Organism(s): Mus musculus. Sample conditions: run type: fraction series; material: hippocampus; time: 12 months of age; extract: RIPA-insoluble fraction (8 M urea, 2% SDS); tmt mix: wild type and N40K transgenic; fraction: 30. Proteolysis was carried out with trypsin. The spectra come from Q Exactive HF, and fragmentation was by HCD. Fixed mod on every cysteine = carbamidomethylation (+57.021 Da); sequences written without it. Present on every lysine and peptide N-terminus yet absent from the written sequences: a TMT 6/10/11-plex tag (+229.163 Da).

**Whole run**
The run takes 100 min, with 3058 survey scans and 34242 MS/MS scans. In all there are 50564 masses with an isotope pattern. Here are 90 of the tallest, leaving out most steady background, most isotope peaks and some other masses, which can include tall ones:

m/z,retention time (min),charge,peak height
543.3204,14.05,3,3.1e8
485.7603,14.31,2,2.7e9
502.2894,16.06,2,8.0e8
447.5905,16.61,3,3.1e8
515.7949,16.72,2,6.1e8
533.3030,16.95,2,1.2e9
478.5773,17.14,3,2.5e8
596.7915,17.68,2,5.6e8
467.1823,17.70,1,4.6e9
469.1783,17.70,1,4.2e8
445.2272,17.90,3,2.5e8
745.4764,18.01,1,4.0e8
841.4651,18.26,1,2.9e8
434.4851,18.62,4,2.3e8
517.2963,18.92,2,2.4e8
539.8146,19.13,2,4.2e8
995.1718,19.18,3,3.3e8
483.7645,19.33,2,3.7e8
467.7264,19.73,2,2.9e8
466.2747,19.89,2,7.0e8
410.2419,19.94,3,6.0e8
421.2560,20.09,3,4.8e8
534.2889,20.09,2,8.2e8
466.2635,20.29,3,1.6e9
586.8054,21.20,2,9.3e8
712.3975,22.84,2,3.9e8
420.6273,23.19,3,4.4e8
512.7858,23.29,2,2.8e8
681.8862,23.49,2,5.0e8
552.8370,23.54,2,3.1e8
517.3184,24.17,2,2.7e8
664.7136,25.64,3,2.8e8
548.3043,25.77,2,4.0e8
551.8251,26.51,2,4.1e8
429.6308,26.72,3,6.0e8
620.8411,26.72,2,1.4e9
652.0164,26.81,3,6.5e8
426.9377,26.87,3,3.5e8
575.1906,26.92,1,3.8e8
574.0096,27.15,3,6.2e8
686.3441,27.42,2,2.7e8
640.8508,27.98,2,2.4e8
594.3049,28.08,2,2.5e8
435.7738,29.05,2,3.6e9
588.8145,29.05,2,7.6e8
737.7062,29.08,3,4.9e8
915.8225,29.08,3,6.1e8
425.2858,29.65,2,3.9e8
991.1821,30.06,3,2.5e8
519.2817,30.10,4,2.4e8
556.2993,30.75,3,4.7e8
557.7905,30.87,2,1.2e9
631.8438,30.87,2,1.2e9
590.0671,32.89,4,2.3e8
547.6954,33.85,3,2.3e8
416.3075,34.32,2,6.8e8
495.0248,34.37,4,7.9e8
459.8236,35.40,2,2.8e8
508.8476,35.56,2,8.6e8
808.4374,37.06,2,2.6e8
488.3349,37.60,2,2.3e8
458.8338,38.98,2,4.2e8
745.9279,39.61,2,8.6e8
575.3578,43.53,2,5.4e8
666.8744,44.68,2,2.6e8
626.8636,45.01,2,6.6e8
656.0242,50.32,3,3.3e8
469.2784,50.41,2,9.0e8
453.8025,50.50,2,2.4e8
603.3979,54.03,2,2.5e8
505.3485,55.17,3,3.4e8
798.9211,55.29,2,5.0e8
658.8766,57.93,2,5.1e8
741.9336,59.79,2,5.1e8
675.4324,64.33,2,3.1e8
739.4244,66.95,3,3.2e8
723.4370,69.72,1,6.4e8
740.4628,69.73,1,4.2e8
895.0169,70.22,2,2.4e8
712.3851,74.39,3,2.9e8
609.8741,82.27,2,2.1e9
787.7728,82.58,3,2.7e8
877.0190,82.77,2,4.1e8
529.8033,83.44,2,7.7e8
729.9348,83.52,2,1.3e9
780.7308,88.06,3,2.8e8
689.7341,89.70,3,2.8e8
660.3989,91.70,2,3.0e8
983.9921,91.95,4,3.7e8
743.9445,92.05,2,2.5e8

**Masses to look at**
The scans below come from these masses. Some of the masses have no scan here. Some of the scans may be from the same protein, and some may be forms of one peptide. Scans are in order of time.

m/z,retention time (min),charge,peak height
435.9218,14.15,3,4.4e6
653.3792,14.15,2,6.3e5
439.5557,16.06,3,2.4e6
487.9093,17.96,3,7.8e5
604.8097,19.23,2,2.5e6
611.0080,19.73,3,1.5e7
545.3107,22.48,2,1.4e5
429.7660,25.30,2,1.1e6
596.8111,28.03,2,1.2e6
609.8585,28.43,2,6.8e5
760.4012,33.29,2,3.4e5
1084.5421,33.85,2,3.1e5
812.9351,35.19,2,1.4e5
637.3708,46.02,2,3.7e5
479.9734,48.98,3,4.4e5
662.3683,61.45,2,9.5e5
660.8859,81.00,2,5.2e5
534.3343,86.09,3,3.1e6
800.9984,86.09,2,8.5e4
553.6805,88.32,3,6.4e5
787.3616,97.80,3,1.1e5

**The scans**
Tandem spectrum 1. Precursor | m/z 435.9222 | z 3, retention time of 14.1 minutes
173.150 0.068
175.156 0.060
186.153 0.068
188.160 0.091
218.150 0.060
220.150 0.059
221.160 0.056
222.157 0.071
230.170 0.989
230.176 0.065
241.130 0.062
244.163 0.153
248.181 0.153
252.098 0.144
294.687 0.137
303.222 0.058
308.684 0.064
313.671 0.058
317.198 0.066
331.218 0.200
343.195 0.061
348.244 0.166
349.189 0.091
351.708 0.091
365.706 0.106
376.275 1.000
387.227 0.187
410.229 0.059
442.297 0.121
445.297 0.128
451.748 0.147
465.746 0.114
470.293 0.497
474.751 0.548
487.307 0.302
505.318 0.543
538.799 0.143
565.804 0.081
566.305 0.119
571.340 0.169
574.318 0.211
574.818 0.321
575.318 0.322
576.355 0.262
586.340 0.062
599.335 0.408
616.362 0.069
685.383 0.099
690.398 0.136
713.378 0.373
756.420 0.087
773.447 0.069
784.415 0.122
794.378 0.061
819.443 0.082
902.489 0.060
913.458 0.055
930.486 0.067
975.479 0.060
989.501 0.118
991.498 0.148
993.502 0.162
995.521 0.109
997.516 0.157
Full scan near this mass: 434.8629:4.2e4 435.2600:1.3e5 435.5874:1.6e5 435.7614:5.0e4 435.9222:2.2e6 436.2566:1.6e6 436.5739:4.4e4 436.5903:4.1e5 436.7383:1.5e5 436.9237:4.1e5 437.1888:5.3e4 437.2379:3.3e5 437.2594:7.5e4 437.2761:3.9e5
Marked peaks: 376.28 is y1 | 230.17 is tag ion | 505.32 is y2 | 470.29 is b2-NH3 | 599.34 is b3-NH3 | 713.38 is b4-NH3 | 487.31 is y2-H2O | 576.36 is y3 | 331.22 is b1 | 244.16 is b2++ | 690.40 is y4 | 784.42 is b5-NH3 | 465.75 is b6++ | 365.71 is b4++ | 819.44 is y5 | 616.36 is b3 | 930.49 is b6 | 308.68 is b3++ | 902.49 is a6 | 303.22 is a1 | 913.46 is b6-NH3
Best candidate: TRENAEK (confident, 99%)

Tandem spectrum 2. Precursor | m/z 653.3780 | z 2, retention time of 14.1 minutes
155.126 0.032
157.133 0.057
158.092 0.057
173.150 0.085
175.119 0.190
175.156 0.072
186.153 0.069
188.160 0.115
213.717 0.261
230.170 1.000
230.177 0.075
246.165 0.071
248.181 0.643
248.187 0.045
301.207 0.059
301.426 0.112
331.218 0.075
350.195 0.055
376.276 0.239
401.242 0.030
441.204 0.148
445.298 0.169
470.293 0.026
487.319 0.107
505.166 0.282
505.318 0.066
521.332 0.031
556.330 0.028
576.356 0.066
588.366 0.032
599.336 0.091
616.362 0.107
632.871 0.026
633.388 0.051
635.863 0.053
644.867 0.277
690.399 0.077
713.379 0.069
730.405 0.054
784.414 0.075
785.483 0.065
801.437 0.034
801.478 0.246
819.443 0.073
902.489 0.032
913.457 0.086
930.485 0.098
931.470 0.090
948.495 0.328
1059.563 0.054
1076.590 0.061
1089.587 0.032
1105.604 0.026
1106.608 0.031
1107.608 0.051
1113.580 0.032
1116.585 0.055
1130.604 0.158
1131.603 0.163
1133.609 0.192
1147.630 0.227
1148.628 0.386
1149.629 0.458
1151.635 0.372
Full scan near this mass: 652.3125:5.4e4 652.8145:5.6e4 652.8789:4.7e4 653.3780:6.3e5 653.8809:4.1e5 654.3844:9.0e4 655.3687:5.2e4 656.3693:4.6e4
Same neutral mass as scan 1, in a different charge state and at about the same time. Shared peaks include scan 1's b1, b3, b6, y1, y2, y3, y4 and y5.
Marked peaks: 230.17 is tag ion | 644.87 is precursor-NH3++ | 376.28 is y1 | 616.36 is b3 | 487.32 is b2 | 930.49 is b6 | 599.34 is b3-NH3 | 913.46 is b6-NH3 | 690.40 is y4 | 784.41 is b5-NH3 | 331.22 is b1 | 819.44 is y5 | 713.38 is b4-NH3 | 576.36 is y3 | 505.32 is y2 | 730.41 is b4 | 801.44 is b5 | 902.49 is a6 | 588.37 is a3 | 470.29 is b2-NH3
Best candidate: TRENAEK (confident, 99%)

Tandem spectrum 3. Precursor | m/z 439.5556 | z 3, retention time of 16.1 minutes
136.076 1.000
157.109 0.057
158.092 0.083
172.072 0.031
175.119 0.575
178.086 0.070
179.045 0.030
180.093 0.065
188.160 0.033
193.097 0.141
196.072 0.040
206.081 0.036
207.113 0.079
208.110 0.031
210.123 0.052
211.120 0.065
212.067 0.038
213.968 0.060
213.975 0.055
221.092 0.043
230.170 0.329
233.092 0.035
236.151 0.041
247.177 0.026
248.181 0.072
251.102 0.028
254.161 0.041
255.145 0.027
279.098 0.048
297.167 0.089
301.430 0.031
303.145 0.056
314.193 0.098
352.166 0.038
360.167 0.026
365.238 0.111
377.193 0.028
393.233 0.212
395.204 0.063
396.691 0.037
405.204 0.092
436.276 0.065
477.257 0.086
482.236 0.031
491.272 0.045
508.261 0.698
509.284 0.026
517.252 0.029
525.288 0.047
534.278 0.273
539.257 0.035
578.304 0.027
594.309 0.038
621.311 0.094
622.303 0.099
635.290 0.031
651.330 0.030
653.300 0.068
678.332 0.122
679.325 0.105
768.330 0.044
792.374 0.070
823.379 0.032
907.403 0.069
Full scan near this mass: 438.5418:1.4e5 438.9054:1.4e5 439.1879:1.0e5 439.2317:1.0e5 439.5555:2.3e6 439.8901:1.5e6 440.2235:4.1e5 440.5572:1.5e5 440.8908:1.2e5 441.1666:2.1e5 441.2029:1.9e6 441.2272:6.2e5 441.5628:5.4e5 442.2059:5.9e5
Marked peaks: 136.08 is Imm-Y | 508.26 is b2 | 175.12 is y1 | 230.17 is tag ion | 534.28 is y4-NH3 | 393.23 is b1 | 193.10 is GY-CO internal | 678.33 is y6-NH3 | 365.24 is a1 | 679.33 is b4 | 622.30 is b3 | 314.19 is y2-NH3 | 621.31 is y5-NH3 | 405.20 is y7++ | 477.26 is y3-NH3 | 158.09 is y1-NH3 | 792.37 is y7-NH3 | 907.40 is y8-NH3 | 157.11 is y1-H2O | 221.09 is GY internal | 594.31 is a3 | 396.69 is y7-NH3++ | 823.38 is b6 | 172.07 is NG internal | 651.33 is a4 | 377.19 is GYR internal
Best candidate: YDNGSGYRR (confident, 99%)

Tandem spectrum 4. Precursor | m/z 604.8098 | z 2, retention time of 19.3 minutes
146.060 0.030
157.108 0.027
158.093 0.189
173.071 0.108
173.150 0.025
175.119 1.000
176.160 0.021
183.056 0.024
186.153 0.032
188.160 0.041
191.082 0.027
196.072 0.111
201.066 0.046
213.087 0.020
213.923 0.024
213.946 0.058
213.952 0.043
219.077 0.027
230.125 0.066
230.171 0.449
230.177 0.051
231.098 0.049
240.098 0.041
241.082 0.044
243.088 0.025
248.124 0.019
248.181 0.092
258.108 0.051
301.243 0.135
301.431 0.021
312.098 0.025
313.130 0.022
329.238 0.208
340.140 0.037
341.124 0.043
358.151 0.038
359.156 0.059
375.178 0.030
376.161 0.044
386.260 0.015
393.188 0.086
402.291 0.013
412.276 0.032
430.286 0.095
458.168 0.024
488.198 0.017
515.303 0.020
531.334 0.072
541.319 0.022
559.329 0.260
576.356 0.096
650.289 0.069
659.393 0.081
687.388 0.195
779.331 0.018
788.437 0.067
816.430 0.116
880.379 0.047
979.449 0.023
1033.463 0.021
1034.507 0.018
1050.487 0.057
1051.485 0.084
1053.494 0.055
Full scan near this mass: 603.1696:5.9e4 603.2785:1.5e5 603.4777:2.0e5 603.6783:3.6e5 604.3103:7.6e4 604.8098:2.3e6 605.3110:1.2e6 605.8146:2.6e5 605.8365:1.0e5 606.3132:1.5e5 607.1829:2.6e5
Marked peaks: 175.12 is y1 | 230.17 is tag ion | 559.33 is b3 | 329.24 is b1 | 687.39 is b4 | 158.09 is y1-NH3 | 301.24 is a1 | 816.43 is b5 | 430.29 is b2 | 393.19 is y2 | 659.39 is a4 | 531.33 is a3 | 650.29 is y4 | 788.44 is a5 | 359.16 is TEQ internal | 258.11 is EQ internal | 231.10 is TE internal | 880.38 is y6 | 376.16 is y2-NH3 | 240.10 is EQ-H2O internal | 412.28 is b2-H2O | 375.18 is y2-H2O | 157.11 is y1-H2O | 541.32 is b3-H2O | 213.09 is TE-H2O internal | 779.33 is y5 | 1034.51 is b6 | 488.20 is TEQE internal | 402.29 is a2
Best candidate: VTEQEW(+31.99)R (probable, 90%)

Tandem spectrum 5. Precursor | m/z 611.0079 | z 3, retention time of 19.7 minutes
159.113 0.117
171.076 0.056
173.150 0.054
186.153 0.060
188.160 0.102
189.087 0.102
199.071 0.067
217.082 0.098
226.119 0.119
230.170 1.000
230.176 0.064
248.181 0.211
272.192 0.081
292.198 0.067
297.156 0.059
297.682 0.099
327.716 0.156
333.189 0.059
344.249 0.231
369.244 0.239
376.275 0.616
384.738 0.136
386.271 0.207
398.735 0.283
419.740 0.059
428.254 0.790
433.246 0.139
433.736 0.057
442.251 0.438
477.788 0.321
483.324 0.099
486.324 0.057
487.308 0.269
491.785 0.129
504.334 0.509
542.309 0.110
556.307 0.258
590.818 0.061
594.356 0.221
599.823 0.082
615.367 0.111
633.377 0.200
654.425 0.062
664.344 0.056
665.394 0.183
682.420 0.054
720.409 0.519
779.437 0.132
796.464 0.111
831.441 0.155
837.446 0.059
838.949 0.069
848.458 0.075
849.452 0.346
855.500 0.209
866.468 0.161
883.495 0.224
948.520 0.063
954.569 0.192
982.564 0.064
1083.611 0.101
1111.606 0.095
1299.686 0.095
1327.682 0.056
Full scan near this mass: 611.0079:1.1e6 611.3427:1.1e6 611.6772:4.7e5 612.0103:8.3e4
Marked peaks: 230.17 is tag ion | 376.28 is y1 | 720.41 is y4 | 504.33 is y2 | 442.25 is b6++ | 849.45 is y5 | 398.74 is b5++ | 487.31 is y2-NH3 | 556.31 is b8++ | 883.50 is b6 | 594.36 is b3-NH3 | 855.50 is a6 | 386.27 is b1 | 633.38 is y3 | 954.57 is a7 | 665.39 is b4-NH3 | 866.47 is b6-NH3 | 831.44 is y5-H2O | 433.25 is b6-H2O++ | 779.44 is b5-NH3 | 491.79 is b7++ | 226.12 is PQ internal | 796.46 is b5 | 615.37 is y3-H2O | 189.09 is ES-CO internal | 1083.61 is a8 | 483.32 is b2 | 297.68 is b3-NH3++ | 217.08 is ES internal | 1299.69 is a10 | 1111.61 is b8 | 599.82 is b9++ | 199.07 is ES-H2O internal | 982.56 is b7 | 948.52 is y6 | 654.43 is a4 | 590.82 is b9-H2O++ | 297.16 is PQA internal | 486.32 is y2-H2O | 433.74 is b6-NH3++ | 664.34 is b10++ | 1327.68 is b10 | 682.42 is b4
Best candidate: RPQANSVESEQK (confident, 99%)

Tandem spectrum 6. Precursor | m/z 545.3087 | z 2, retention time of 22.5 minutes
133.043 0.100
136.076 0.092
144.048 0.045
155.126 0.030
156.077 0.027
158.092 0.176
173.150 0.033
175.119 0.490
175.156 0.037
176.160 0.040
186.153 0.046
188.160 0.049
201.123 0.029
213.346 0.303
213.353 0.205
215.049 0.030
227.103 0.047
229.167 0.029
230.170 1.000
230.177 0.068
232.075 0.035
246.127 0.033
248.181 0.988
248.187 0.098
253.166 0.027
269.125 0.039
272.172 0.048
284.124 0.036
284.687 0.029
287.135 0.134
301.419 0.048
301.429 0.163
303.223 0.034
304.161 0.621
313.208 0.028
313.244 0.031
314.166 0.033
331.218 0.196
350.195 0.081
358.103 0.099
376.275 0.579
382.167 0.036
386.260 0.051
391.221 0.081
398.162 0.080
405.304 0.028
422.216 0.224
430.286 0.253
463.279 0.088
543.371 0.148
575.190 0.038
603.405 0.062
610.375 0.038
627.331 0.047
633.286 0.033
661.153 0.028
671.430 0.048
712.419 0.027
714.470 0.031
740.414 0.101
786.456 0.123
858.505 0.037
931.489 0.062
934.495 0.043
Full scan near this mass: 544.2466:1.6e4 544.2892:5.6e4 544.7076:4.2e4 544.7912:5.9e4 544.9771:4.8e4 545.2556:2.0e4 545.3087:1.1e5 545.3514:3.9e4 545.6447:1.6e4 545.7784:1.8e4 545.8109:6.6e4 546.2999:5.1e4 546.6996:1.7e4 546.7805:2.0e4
Marked peaks: 230.17 is tag ion | 304.16 is y2 | 175.12 is y1 | 430.29 is b2 | 331.22 is b1 | 158.09 is y1-NH3 | 543.37 is b3 | 287.14 is y2-NH3 | 786.46 is b5 | 671.43 is b4 | 303.22 is a1
Best candidate: TVLQDER (likely, 80%)

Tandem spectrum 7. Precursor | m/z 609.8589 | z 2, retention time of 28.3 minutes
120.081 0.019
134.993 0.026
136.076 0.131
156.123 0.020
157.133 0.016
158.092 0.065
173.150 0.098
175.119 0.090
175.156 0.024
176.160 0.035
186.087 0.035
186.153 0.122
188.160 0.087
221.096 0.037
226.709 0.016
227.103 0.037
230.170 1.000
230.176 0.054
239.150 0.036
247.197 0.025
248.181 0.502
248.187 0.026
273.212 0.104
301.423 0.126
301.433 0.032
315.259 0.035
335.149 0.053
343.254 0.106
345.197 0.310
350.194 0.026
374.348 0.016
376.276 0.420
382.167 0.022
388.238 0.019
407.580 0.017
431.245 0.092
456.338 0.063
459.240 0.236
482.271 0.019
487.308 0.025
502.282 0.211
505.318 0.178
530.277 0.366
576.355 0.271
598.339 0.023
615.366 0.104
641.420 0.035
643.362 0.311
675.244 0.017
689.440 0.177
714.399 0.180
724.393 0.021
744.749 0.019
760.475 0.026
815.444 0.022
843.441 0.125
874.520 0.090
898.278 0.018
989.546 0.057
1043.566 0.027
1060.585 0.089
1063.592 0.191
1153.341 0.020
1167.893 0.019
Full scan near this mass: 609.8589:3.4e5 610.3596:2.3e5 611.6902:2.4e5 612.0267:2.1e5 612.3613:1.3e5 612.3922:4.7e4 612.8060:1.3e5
Marked peaks: 230.17 is tag ion | 376.28 is y1 | 530.28 is b3 | 643.36 is b4 | 345.20 is b1 | 576.36 is y3 | 459.24 is b2 | 502.28 is a3 | 714.40 is b5 | 505.32 is y2 | 689.44 is y4 | 843.44 is b6 | 615.37 is a4 | 431.25 is a2 | 874.52 is y6 | 158.09 is NA-CO internal | 186.09 is NA internal | 760.48 is y5 | 487.31 is y2-H2O | 815.44 is a6
Best candidate: DNALAEK (confident, 99%)

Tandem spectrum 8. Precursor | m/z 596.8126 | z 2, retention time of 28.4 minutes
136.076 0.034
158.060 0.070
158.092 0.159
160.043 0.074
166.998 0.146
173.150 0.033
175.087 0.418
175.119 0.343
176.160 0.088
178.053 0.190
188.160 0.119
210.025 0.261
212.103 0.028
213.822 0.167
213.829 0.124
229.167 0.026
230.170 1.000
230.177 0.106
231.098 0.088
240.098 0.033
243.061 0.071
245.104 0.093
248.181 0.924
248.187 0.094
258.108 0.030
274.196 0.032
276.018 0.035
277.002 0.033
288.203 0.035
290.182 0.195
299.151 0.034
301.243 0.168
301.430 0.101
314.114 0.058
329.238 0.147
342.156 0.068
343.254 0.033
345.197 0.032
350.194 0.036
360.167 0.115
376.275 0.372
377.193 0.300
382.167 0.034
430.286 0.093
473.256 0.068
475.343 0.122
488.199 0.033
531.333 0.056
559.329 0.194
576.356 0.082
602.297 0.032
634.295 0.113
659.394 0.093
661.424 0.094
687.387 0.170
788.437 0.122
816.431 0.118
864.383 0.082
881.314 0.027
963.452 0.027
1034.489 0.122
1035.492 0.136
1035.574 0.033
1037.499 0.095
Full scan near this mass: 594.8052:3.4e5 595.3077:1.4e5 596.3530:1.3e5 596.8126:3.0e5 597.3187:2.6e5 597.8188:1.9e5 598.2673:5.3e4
Relative to scan 4, the neutral mass is about 15.99 Da lighter. Shared peaks include that scan's b1, b2, b3, b4, b5 and y1. Moved by the same mass: that scan's y2 to 377.19, y4 to 634.30, y6 to 864.38.
Marked peaks: 230.17 is tag ion | 175.12 is y1 | 377.19 is y2 | 559.33 is b3 | 687.39 is b4 | 301.24 is a1 | 158.09 is y1-NH3 | 329.24 is b1 | 788.44 is a5 | 816.43 is b5 | 360.17 is y2-NH3 | 634.30 is y4 | 659.39 is a4 | 430.29 is b2 | 864.38 is y6 | 531.33 is a3 | 488.20 is TEQE internal
Best candidate: VTEQEW(+15.99)R (probable, 90%)

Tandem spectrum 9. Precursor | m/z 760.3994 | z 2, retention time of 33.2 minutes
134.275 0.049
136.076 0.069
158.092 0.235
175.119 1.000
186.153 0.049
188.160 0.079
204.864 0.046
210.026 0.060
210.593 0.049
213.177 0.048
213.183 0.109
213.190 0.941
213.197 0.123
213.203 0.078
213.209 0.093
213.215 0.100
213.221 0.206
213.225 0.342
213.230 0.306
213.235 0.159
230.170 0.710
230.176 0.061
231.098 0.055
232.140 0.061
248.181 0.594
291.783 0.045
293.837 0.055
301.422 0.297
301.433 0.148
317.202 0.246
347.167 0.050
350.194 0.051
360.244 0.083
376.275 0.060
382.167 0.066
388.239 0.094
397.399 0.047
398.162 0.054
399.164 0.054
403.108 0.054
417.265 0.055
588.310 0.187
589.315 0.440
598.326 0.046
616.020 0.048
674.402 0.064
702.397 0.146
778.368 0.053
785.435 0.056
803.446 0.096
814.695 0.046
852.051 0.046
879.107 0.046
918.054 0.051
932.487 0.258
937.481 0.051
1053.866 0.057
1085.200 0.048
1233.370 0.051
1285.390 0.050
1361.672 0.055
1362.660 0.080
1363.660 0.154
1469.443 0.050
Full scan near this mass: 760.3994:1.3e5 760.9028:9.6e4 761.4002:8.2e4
Marked peaks: 175.12 is y1 | 230.17 is tag ion | 589.32 is b4 | 932.49 is b7 | 317.20 is b1 | 158.09 is y1-NH3 | 588.31 is y5 | 702.40 is b5 | 803.45 is b6 | 388.24 is b2 | 360.24 is a2 | 674.40 is a5 | 785.44 is b6-H2O | 347.17 is y3
Best candidate: SASNLTELQGDR (confident, 99%)

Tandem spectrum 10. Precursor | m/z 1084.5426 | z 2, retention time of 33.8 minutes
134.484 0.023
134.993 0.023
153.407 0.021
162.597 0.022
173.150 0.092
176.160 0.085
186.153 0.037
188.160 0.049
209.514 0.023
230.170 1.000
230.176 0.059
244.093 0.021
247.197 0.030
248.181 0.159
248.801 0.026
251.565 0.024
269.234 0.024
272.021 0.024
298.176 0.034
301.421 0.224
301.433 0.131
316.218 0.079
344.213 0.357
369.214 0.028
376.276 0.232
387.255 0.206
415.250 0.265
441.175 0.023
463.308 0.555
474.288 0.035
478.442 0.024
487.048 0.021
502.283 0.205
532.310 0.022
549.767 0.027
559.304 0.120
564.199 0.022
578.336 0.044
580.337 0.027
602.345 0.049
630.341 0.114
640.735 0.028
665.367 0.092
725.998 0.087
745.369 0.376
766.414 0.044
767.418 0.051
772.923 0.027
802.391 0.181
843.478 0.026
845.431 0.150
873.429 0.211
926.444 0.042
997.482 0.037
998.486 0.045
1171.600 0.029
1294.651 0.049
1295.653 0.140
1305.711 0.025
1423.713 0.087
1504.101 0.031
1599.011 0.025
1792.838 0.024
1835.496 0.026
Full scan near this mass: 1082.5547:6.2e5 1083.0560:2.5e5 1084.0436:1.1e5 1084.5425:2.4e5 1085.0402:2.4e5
Marked peaks: 230.17 is tag ion | 463.31 is y2 | 745.37 is b6 | 344.21 is b1 | 415.25 is b2 | 376.28 is y1 | 873.43 is b8 | 387.26 is a2 | 502.28 is b3 | 802.39 is b7 | 845.43 is a8 | 1295.65 is y10 isotope | 559.30 is b4 | 630.34 is b5 | 665.37 is y4 | 316.22 is a1 | 767.42 is y5 isotope | 602.35 is a5 | 1294.65 is y10 | 998.49 is y7 isotope | 766.41 is y5 | 578.34 is y3 | 926.44 is y6 | 997.48 is y7 | 474.29 is a3 | 298.18 is PSL internal | 369.21 is APSL internal | 244.09 is GAD internal
Best candidate: NASGADGAPSLACTSDSK via the M+1 peak (confident, 99%)

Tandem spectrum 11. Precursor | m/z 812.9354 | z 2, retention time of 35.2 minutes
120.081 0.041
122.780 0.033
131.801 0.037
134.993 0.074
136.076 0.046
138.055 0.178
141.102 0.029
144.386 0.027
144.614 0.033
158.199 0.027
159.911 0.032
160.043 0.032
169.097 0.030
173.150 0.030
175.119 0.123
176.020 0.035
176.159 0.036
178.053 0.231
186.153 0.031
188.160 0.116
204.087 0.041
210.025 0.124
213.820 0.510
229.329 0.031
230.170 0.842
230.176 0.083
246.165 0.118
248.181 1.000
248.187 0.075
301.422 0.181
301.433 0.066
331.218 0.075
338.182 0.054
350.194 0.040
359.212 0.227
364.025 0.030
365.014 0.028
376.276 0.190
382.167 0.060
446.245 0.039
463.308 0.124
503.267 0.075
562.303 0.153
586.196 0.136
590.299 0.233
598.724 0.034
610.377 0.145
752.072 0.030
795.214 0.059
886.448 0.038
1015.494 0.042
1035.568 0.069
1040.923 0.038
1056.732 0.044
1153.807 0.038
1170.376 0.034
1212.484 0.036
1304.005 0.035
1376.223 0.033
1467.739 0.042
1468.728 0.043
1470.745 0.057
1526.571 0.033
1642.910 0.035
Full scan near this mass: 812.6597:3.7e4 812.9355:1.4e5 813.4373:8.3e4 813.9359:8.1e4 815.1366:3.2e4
Marked peaks: 230.17 is tag ion | 590.30 is b4 | 359.21 is b1 | 376.28 is y1 | 562.30 is a4 | 610.38 is y3 | 463.31 is y2 | 503.27 is b3 | 331.22 is a1 | 1035.57 is y7 | 1015.49 is b8 | 120.08 is Imm-F | 446.25 is b2 | 886.45 is b7
Best candidate: ESGSPAQEFSK (confident, 99%)

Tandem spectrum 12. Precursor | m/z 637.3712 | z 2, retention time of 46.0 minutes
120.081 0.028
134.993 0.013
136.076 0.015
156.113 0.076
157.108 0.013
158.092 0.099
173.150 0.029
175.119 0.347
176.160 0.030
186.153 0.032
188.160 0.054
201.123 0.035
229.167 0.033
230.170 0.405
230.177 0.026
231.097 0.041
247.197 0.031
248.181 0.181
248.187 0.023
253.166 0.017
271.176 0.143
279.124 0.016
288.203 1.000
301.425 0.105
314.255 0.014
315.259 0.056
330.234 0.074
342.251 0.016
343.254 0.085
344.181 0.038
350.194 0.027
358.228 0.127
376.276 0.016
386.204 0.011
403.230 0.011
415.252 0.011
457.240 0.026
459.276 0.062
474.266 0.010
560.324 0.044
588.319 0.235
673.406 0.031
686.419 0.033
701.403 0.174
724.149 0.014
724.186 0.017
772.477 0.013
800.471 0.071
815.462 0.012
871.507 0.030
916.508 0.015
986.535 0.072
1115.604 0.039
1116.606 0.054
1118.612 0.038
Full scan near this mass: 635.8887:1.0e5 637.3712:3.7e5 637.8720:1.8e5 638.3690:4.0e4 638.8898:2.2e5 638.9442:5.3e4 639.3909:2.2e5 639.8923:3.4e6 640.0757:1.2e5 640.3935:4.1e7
Marked peaks: 288.20 is y2 | 230.17 is tag ion | 175.12 is y1 | 588.32 is b3 | 701.40 is b4 | 271.18 is y2-NH3 | 358.23 is b1 | 158.09 is y1-NH3 | 330.23 is a1 | 986.54 is b7 | 800.47 is b5 | 459.28 is b2 | 560.32 is a3 | 231.10 is TE internal | 344.18 is TEL internal | 686.42 is y6 | 673.41 is a4 | 871.51 is b6 | 457.24 is y4-NH3 | 916.51 is y8 | 157.11 is y1-H2O | 772.48 is a5 | 815.46 is y7 | 386.20 is y3-NH3 | 403.23 is y3 | 474.27 is y4
Best candidate: QTELVADLR (confident, 99%)

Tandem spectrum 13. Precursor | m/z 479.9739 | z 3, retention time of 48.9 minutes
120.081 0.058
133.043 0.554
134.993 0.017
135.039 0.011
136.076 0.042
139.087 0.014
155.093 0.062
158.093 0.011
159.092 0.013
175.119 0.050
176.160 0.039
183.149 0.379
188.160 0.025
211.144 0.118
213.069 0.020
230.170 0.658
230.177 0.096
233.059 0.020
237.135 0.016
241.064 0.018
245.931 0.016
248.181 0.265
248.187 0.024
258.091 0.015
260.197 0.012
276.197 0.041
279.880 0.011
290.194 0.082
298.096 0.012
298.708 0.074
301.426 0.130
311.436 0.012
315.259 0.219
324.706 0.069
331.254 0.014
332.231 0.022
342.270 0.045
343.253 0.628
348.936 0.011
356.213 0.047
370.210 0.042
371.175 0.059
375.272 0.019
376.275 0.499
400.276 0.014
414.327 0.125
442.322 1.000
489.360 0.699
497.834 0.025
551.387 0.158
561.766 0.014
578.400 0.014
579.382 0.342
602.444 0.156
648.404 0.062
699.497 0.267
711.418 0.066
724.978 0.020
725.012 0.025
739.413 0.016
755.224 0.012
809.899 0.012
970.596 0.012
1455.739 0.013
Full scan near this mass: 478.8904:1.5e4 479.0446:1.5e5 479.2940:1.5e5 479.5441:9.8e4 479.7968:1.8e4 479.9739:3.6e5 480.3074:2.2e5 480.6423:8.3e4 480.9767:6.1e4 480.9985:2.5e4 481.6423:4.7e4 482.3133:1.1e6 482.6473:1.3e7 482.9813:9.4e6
Marked peaks: 442.32 is b2 | 489.36 is y2 | 230.17 is tag ion | 343.25 is b1 | 133.04 is Imm-C(cam) | 376.28 is y1 | 183.15 is PI-CO internal | 579.38 is b3 | 699.50 is y4 | 315.26 is a1 | 551.39 is a3 | 602.44 is y3 | 414.33 is a2 | 211.14 is PI internal | 290.19 is b3++ | 711.42 is a4 | 371.18 is CPI internal | 370.21 is b4++ | 237.14 is VH internal | 739.41 is b4 | 258.09 is CP internal | 298.10 is HC internal
Best candidate: IVHCPILK (confident, 99%)

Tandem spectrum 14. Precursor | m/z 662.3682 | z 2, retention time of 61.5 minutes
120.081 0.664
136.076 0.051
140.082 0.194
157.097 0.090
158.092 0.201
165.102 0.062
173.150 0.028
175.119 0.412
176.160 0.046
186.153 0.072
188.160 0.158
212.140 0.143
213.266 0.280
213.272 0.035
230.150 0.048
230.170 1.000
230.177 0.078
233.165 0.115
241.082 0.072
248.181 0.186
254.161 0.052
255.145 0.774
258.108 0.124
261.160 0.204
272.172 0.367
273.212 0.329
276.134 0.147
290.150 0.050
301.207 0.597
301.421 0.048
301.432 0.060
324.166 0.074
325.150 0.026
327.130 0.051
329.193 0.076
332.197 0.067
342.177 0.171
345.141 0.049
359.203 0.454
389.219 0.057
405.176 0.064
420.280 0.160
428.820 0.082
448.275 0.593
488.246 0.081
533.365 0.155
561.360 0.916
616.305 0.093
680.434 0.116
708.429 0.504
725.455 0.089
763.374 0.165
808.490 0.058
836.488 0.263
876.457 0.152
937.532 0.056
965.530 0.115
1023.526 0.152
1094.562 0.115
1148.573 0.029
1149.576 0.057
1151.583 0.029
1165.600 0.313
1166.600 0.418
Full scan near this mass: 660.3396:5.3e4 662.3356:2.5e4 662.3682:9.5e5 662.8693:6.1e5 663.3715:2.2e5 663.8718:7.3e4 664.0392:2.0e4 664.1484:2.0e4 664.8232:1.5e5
Marked peaks: 230.17 is tag ion | 561.36 is b3 | 255.15 is y2-NH3 | 120.08 is Imm-F | 301.21 is b1 | 448.28 is b2 | 708.43 is b4 | 359.20 is y3 | 175.12 is y1 | 272.17 is y2 | 273.21 is a1 | 836.49 is b5 | 261.16 is FL internal | 158.09 is y1-NH3 | 342.18 is y3-NH3 | 763.37 is y6 | 420.28 is a2 | 533.37 is a3 | 1023.53 is y8 | 876.46 is y7 | 276.13 is FQ internal | 258.11 is QE internal | 680.43 is a4 | 233.17 is FL-CO internal | 965.53 is b6 | 616.31 is y5 | 488.25 is y4 | 405.18 is FQE internal | 808.49 is a5 | 389.22 is LFQ internal | 937.53 is a6 | 254.16 is y2-H2O | 327.13 is QES-H2O internal | 345.14 is QES internal
Best candidate: AFLFQESPR (confident, 99%)

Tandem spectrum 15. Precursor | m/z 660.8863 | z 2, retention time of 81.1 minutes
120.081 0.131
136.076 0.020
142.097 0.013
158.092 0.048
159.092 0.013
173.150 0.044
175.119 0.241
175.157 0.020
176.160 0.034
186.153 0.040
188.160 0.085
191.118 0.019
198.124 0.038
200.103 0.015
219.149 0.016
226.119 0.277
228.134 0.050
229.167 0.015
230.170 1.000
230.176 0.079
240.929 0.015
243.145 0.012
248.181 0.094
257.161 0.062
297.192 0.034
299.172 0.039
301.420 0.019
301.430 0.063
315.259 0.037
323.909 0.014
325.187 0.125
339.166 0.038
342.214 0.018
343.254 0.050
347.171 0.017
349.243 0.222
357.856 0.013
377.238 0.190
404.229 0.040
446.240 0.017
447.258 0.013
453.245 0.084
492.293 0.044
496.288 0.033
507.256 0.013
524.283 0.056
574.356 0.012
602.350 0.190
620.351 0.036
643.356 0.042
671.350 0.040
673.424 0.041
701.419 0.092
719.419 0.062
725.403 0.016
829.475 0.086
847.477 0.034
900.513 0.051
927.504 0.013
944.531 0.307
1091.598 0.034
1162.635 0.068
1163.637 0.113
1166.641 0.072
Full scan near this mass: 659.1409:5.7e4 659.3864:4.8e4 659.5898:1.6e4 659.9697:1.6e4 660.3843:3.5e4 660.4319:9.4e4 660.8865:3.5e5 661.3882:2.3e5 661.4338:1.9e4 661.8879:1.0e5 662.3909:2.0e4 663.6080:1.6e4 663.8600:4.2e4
Marked peaks: 230.17 is tag ion | 944.53 is y8 | 175.12 is y1 | 349.24 is a1 | 377.24 is b1 | 602.35 is b3 | 120.08 is Imm-F | 325.19 is PQV internal | 701.42 is b4 | 829.48 is b5 | 453.25 is PQVQ internal | 719.42 is y6 | 257.16 is y2-NH3 | 524.28 is PQVQA internal | 900.51 is b6 | 158.09 is y1-NH3 | 492.29 is y4 | 673.42 is a4 | 404.23 is y3-NH3 | 671.35 is PQVQAF internal | 299.17 is VQA internal | 620.35 is y5 | 847.48 is y7 | 347.17 is QAF internal | 446.24 is VQAF internal | 927.50 is y8-NH3 | 574.36 is a3
Best candidate: FPQVQAFVR (confident, 99%)

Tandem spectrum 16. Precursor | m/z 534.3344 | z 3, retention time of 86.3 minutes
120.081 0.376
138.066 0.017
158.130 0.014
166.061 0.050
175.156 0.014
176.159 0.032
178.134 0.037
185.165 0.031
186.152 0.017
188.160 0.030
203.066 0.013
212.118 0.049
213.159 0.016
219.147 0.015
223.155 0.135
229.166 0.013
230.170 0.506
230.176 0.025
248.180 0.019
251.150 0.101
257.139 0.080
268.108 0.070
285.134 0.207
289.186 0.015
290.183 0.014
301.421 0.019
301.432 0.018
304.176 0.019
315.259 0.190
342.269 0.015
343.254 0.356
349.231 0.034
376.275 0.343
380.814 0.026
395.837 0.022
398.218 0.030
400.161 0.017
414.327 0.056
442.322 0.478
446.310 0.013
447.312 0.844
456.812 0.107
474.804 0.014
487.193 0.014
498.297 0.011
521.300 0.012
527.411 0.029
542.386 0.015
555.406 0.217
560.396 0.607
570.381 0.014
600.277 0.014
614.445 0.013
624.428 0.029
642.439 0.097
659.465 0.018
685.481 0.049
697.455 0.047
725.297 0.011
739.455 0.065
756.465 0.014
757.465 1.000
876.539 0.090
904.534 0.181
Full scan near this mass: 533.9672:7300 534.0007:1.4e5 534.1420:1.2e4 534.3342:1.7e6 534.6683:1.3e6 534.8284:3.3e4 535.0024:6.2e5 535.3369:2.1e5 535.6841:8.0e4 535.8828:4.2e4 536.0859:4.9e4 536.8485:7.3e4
Marked peaks: 757.47 is b5 | 447.31 is y2 | 560.40 is y3 | 230.17 is tag ion | 442.32 is b2 | 120.08 is Imm-F | 343.25 is b1 | 376.28 is y1 | 555.41 is b3 | 285.13 is FH internal | 315.26 is a1 | 904.53 is b6 | 223.16 is HL-CO internal | 251.15 is HL internal | 642.44 is b4 | 876.54 is a6 | 257.14 is FH-CO internal | 739.46 is b5-H2O | 414.33 is a2 | 697.46 is y4 | 349.23 is y4++ | 185.17 is VI-CO internal | 398.22 is FHL internal | 624.43 is b4-H2O | 527.41 is a3 | 400.16 is DFH internal | 213.16 is VI internal | 542.39 is y3-H2O | 487.19 is SDFH internal | 614.45 is a4 | 203.07 is SD internal | 521.30 is b7++
Best candidate: IVISDFHLAK (confident, 99%)

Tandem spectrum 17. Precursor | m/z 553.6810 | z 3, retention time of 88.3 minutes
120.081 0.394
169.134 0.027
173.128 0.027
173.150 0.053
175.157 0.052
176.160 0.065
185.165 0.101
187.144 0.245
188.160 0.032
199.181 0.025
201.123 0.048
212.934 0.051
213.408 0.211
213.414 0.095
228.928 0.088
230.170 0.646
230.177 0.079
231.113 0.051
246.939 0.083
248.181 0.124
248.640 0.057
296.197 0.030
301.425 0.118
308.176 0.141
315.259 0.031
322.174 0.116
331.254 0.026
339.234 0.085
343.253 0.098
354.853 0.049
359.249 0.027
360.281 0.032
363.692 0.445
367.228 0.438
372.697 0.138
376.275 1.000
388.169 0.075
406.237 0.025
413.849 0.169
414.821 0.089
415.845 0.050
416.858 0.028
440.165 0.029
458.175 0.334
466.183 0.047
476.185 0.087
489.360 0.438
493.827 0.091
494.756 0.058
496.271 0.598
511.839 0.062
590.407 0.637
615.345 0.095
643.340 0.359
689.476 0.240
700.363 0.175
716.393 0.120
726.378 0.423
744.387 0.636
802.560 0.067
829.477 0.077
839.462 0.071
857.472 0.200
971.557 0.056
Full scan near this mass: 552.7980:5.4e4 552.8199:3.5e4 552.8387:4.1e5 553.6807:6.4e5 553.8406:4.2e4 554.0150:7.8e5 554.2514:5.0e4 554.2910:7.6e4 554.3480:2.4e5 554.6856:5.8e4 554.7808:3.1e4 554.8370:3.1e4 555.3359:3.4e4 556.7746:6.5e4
Marked peaks: 376.28 is y1 | 230.17 is tag ion | 590.41 is y3 | 744.39 is b4 | 496.27 is b2 | 363.69 is b4-H2O++ | 367.23 is b1 | 489.36 is y2 | 726.38 is b4-H2O | 120.08 is Imm-F | 643.34 is b3 | 689.48 is y4 | 857.47 is b5 | 372.70 is b4++ | 716.39 is a4 | 322.17 is b3++ | 615.35 is a3 | 339.23 is a1 | 829.48 is a5 | 839.46 is b5-H2O | 802.56 is y5 | 248.64 is b2++ | 201.12 is VT internal | 359.25 is y1-NH3 | 173.13 is VT-CO internal
Best candidate: HEFTILVTLK (confident, 99%)

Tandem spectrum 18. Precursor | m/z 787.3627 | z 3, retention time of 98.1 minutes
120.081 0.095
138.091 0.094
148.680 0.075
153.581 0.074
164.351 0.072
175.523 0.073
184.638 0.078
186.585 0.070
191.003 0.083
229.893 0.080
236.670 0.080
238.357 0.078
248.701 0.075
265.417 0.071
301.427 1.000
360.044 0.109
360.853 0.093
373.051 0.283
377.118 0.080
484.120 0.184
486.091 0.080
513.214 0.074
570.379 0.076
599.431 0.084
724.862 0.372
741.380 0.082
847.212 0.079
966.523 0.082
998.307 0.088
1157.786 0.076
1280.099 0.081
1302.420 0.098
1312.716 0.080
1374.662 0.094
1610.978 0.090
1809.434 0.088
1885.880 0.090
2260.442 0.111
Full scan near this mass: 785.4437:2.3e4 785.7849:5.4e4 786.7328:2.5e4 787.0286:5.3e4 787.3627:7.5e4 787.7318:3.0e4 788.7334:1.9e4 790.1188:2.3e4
Marked peaks: nothing assigned
Best candidate: unidentified

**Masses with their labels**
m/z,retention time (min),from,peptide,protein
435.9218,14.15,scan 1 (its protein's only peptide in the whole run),TRENAEK,Crym (rests on one peptide)
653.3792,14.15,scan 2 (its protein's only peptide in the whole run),TRENAEK,Crym (rests on one peptide)
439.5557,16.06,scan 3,YDNGSGYRR,Dhx9
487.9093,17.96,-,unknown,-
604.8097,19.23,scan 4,VTEQEW(+31.99)R,Cltb
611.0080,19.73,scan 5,RPQANSVESEQK,Mark1
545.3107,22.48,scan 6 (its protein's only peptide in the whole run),TVLQDER (uncertain),"Nup188 (or a close relative), if the peptide is right (rests on one peptide)"
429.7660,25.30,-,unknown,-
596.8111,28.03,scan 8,VTEQEW(+15.99)R,Cltb
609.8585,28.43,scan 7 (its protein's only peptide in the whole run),DNALAEK,Pibf1 (rests on one peptide)
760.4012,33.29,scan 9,SASNLTELQGDR,Spata13
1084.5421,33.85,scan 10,NASGADGAPSLACTSDSK via the M+1 peak,Prrc2b
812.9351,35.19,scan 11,ESGSPAQEFSK,Prrc2b
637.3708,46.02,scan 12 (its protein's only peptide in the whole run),QTELVADLR,Sgsm3 (rests on one peptide)
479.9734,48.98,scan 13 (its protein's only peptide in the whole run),IVHCPILK,Rarres2 (rests on one peptide)
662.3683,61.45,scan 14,AFLFQESPR,Nell2
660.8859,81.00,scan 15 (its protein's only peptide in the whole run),FPQVQAFVR,Selenof (rests on one peptide)
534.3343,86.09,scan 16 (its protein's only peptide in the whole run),IVISDFHLAK,Camkv (rests on one peptide)
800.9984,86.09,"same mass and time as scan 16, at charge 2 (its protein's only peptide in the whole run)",IVISDFHLAK,Camkv (rests on one peptide)
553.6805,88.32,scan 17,HEFTILVTLK,Nell2
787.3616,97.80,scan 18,unknown,-

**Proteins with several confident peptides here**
- Scans 10 and 11: 2 peptides of Proline-rich coiled-coil 2B (Prrc2b, F8WHT3). These scans cover residues 234-251 and 618-628 of its 2230 residues.
- Scans 14 and 17: 2 peptides of Protein kinase C-binding protein NELL2 (Nell2, Q61220). These scans cover residues 60-68 and 88-97 of its 819 residues.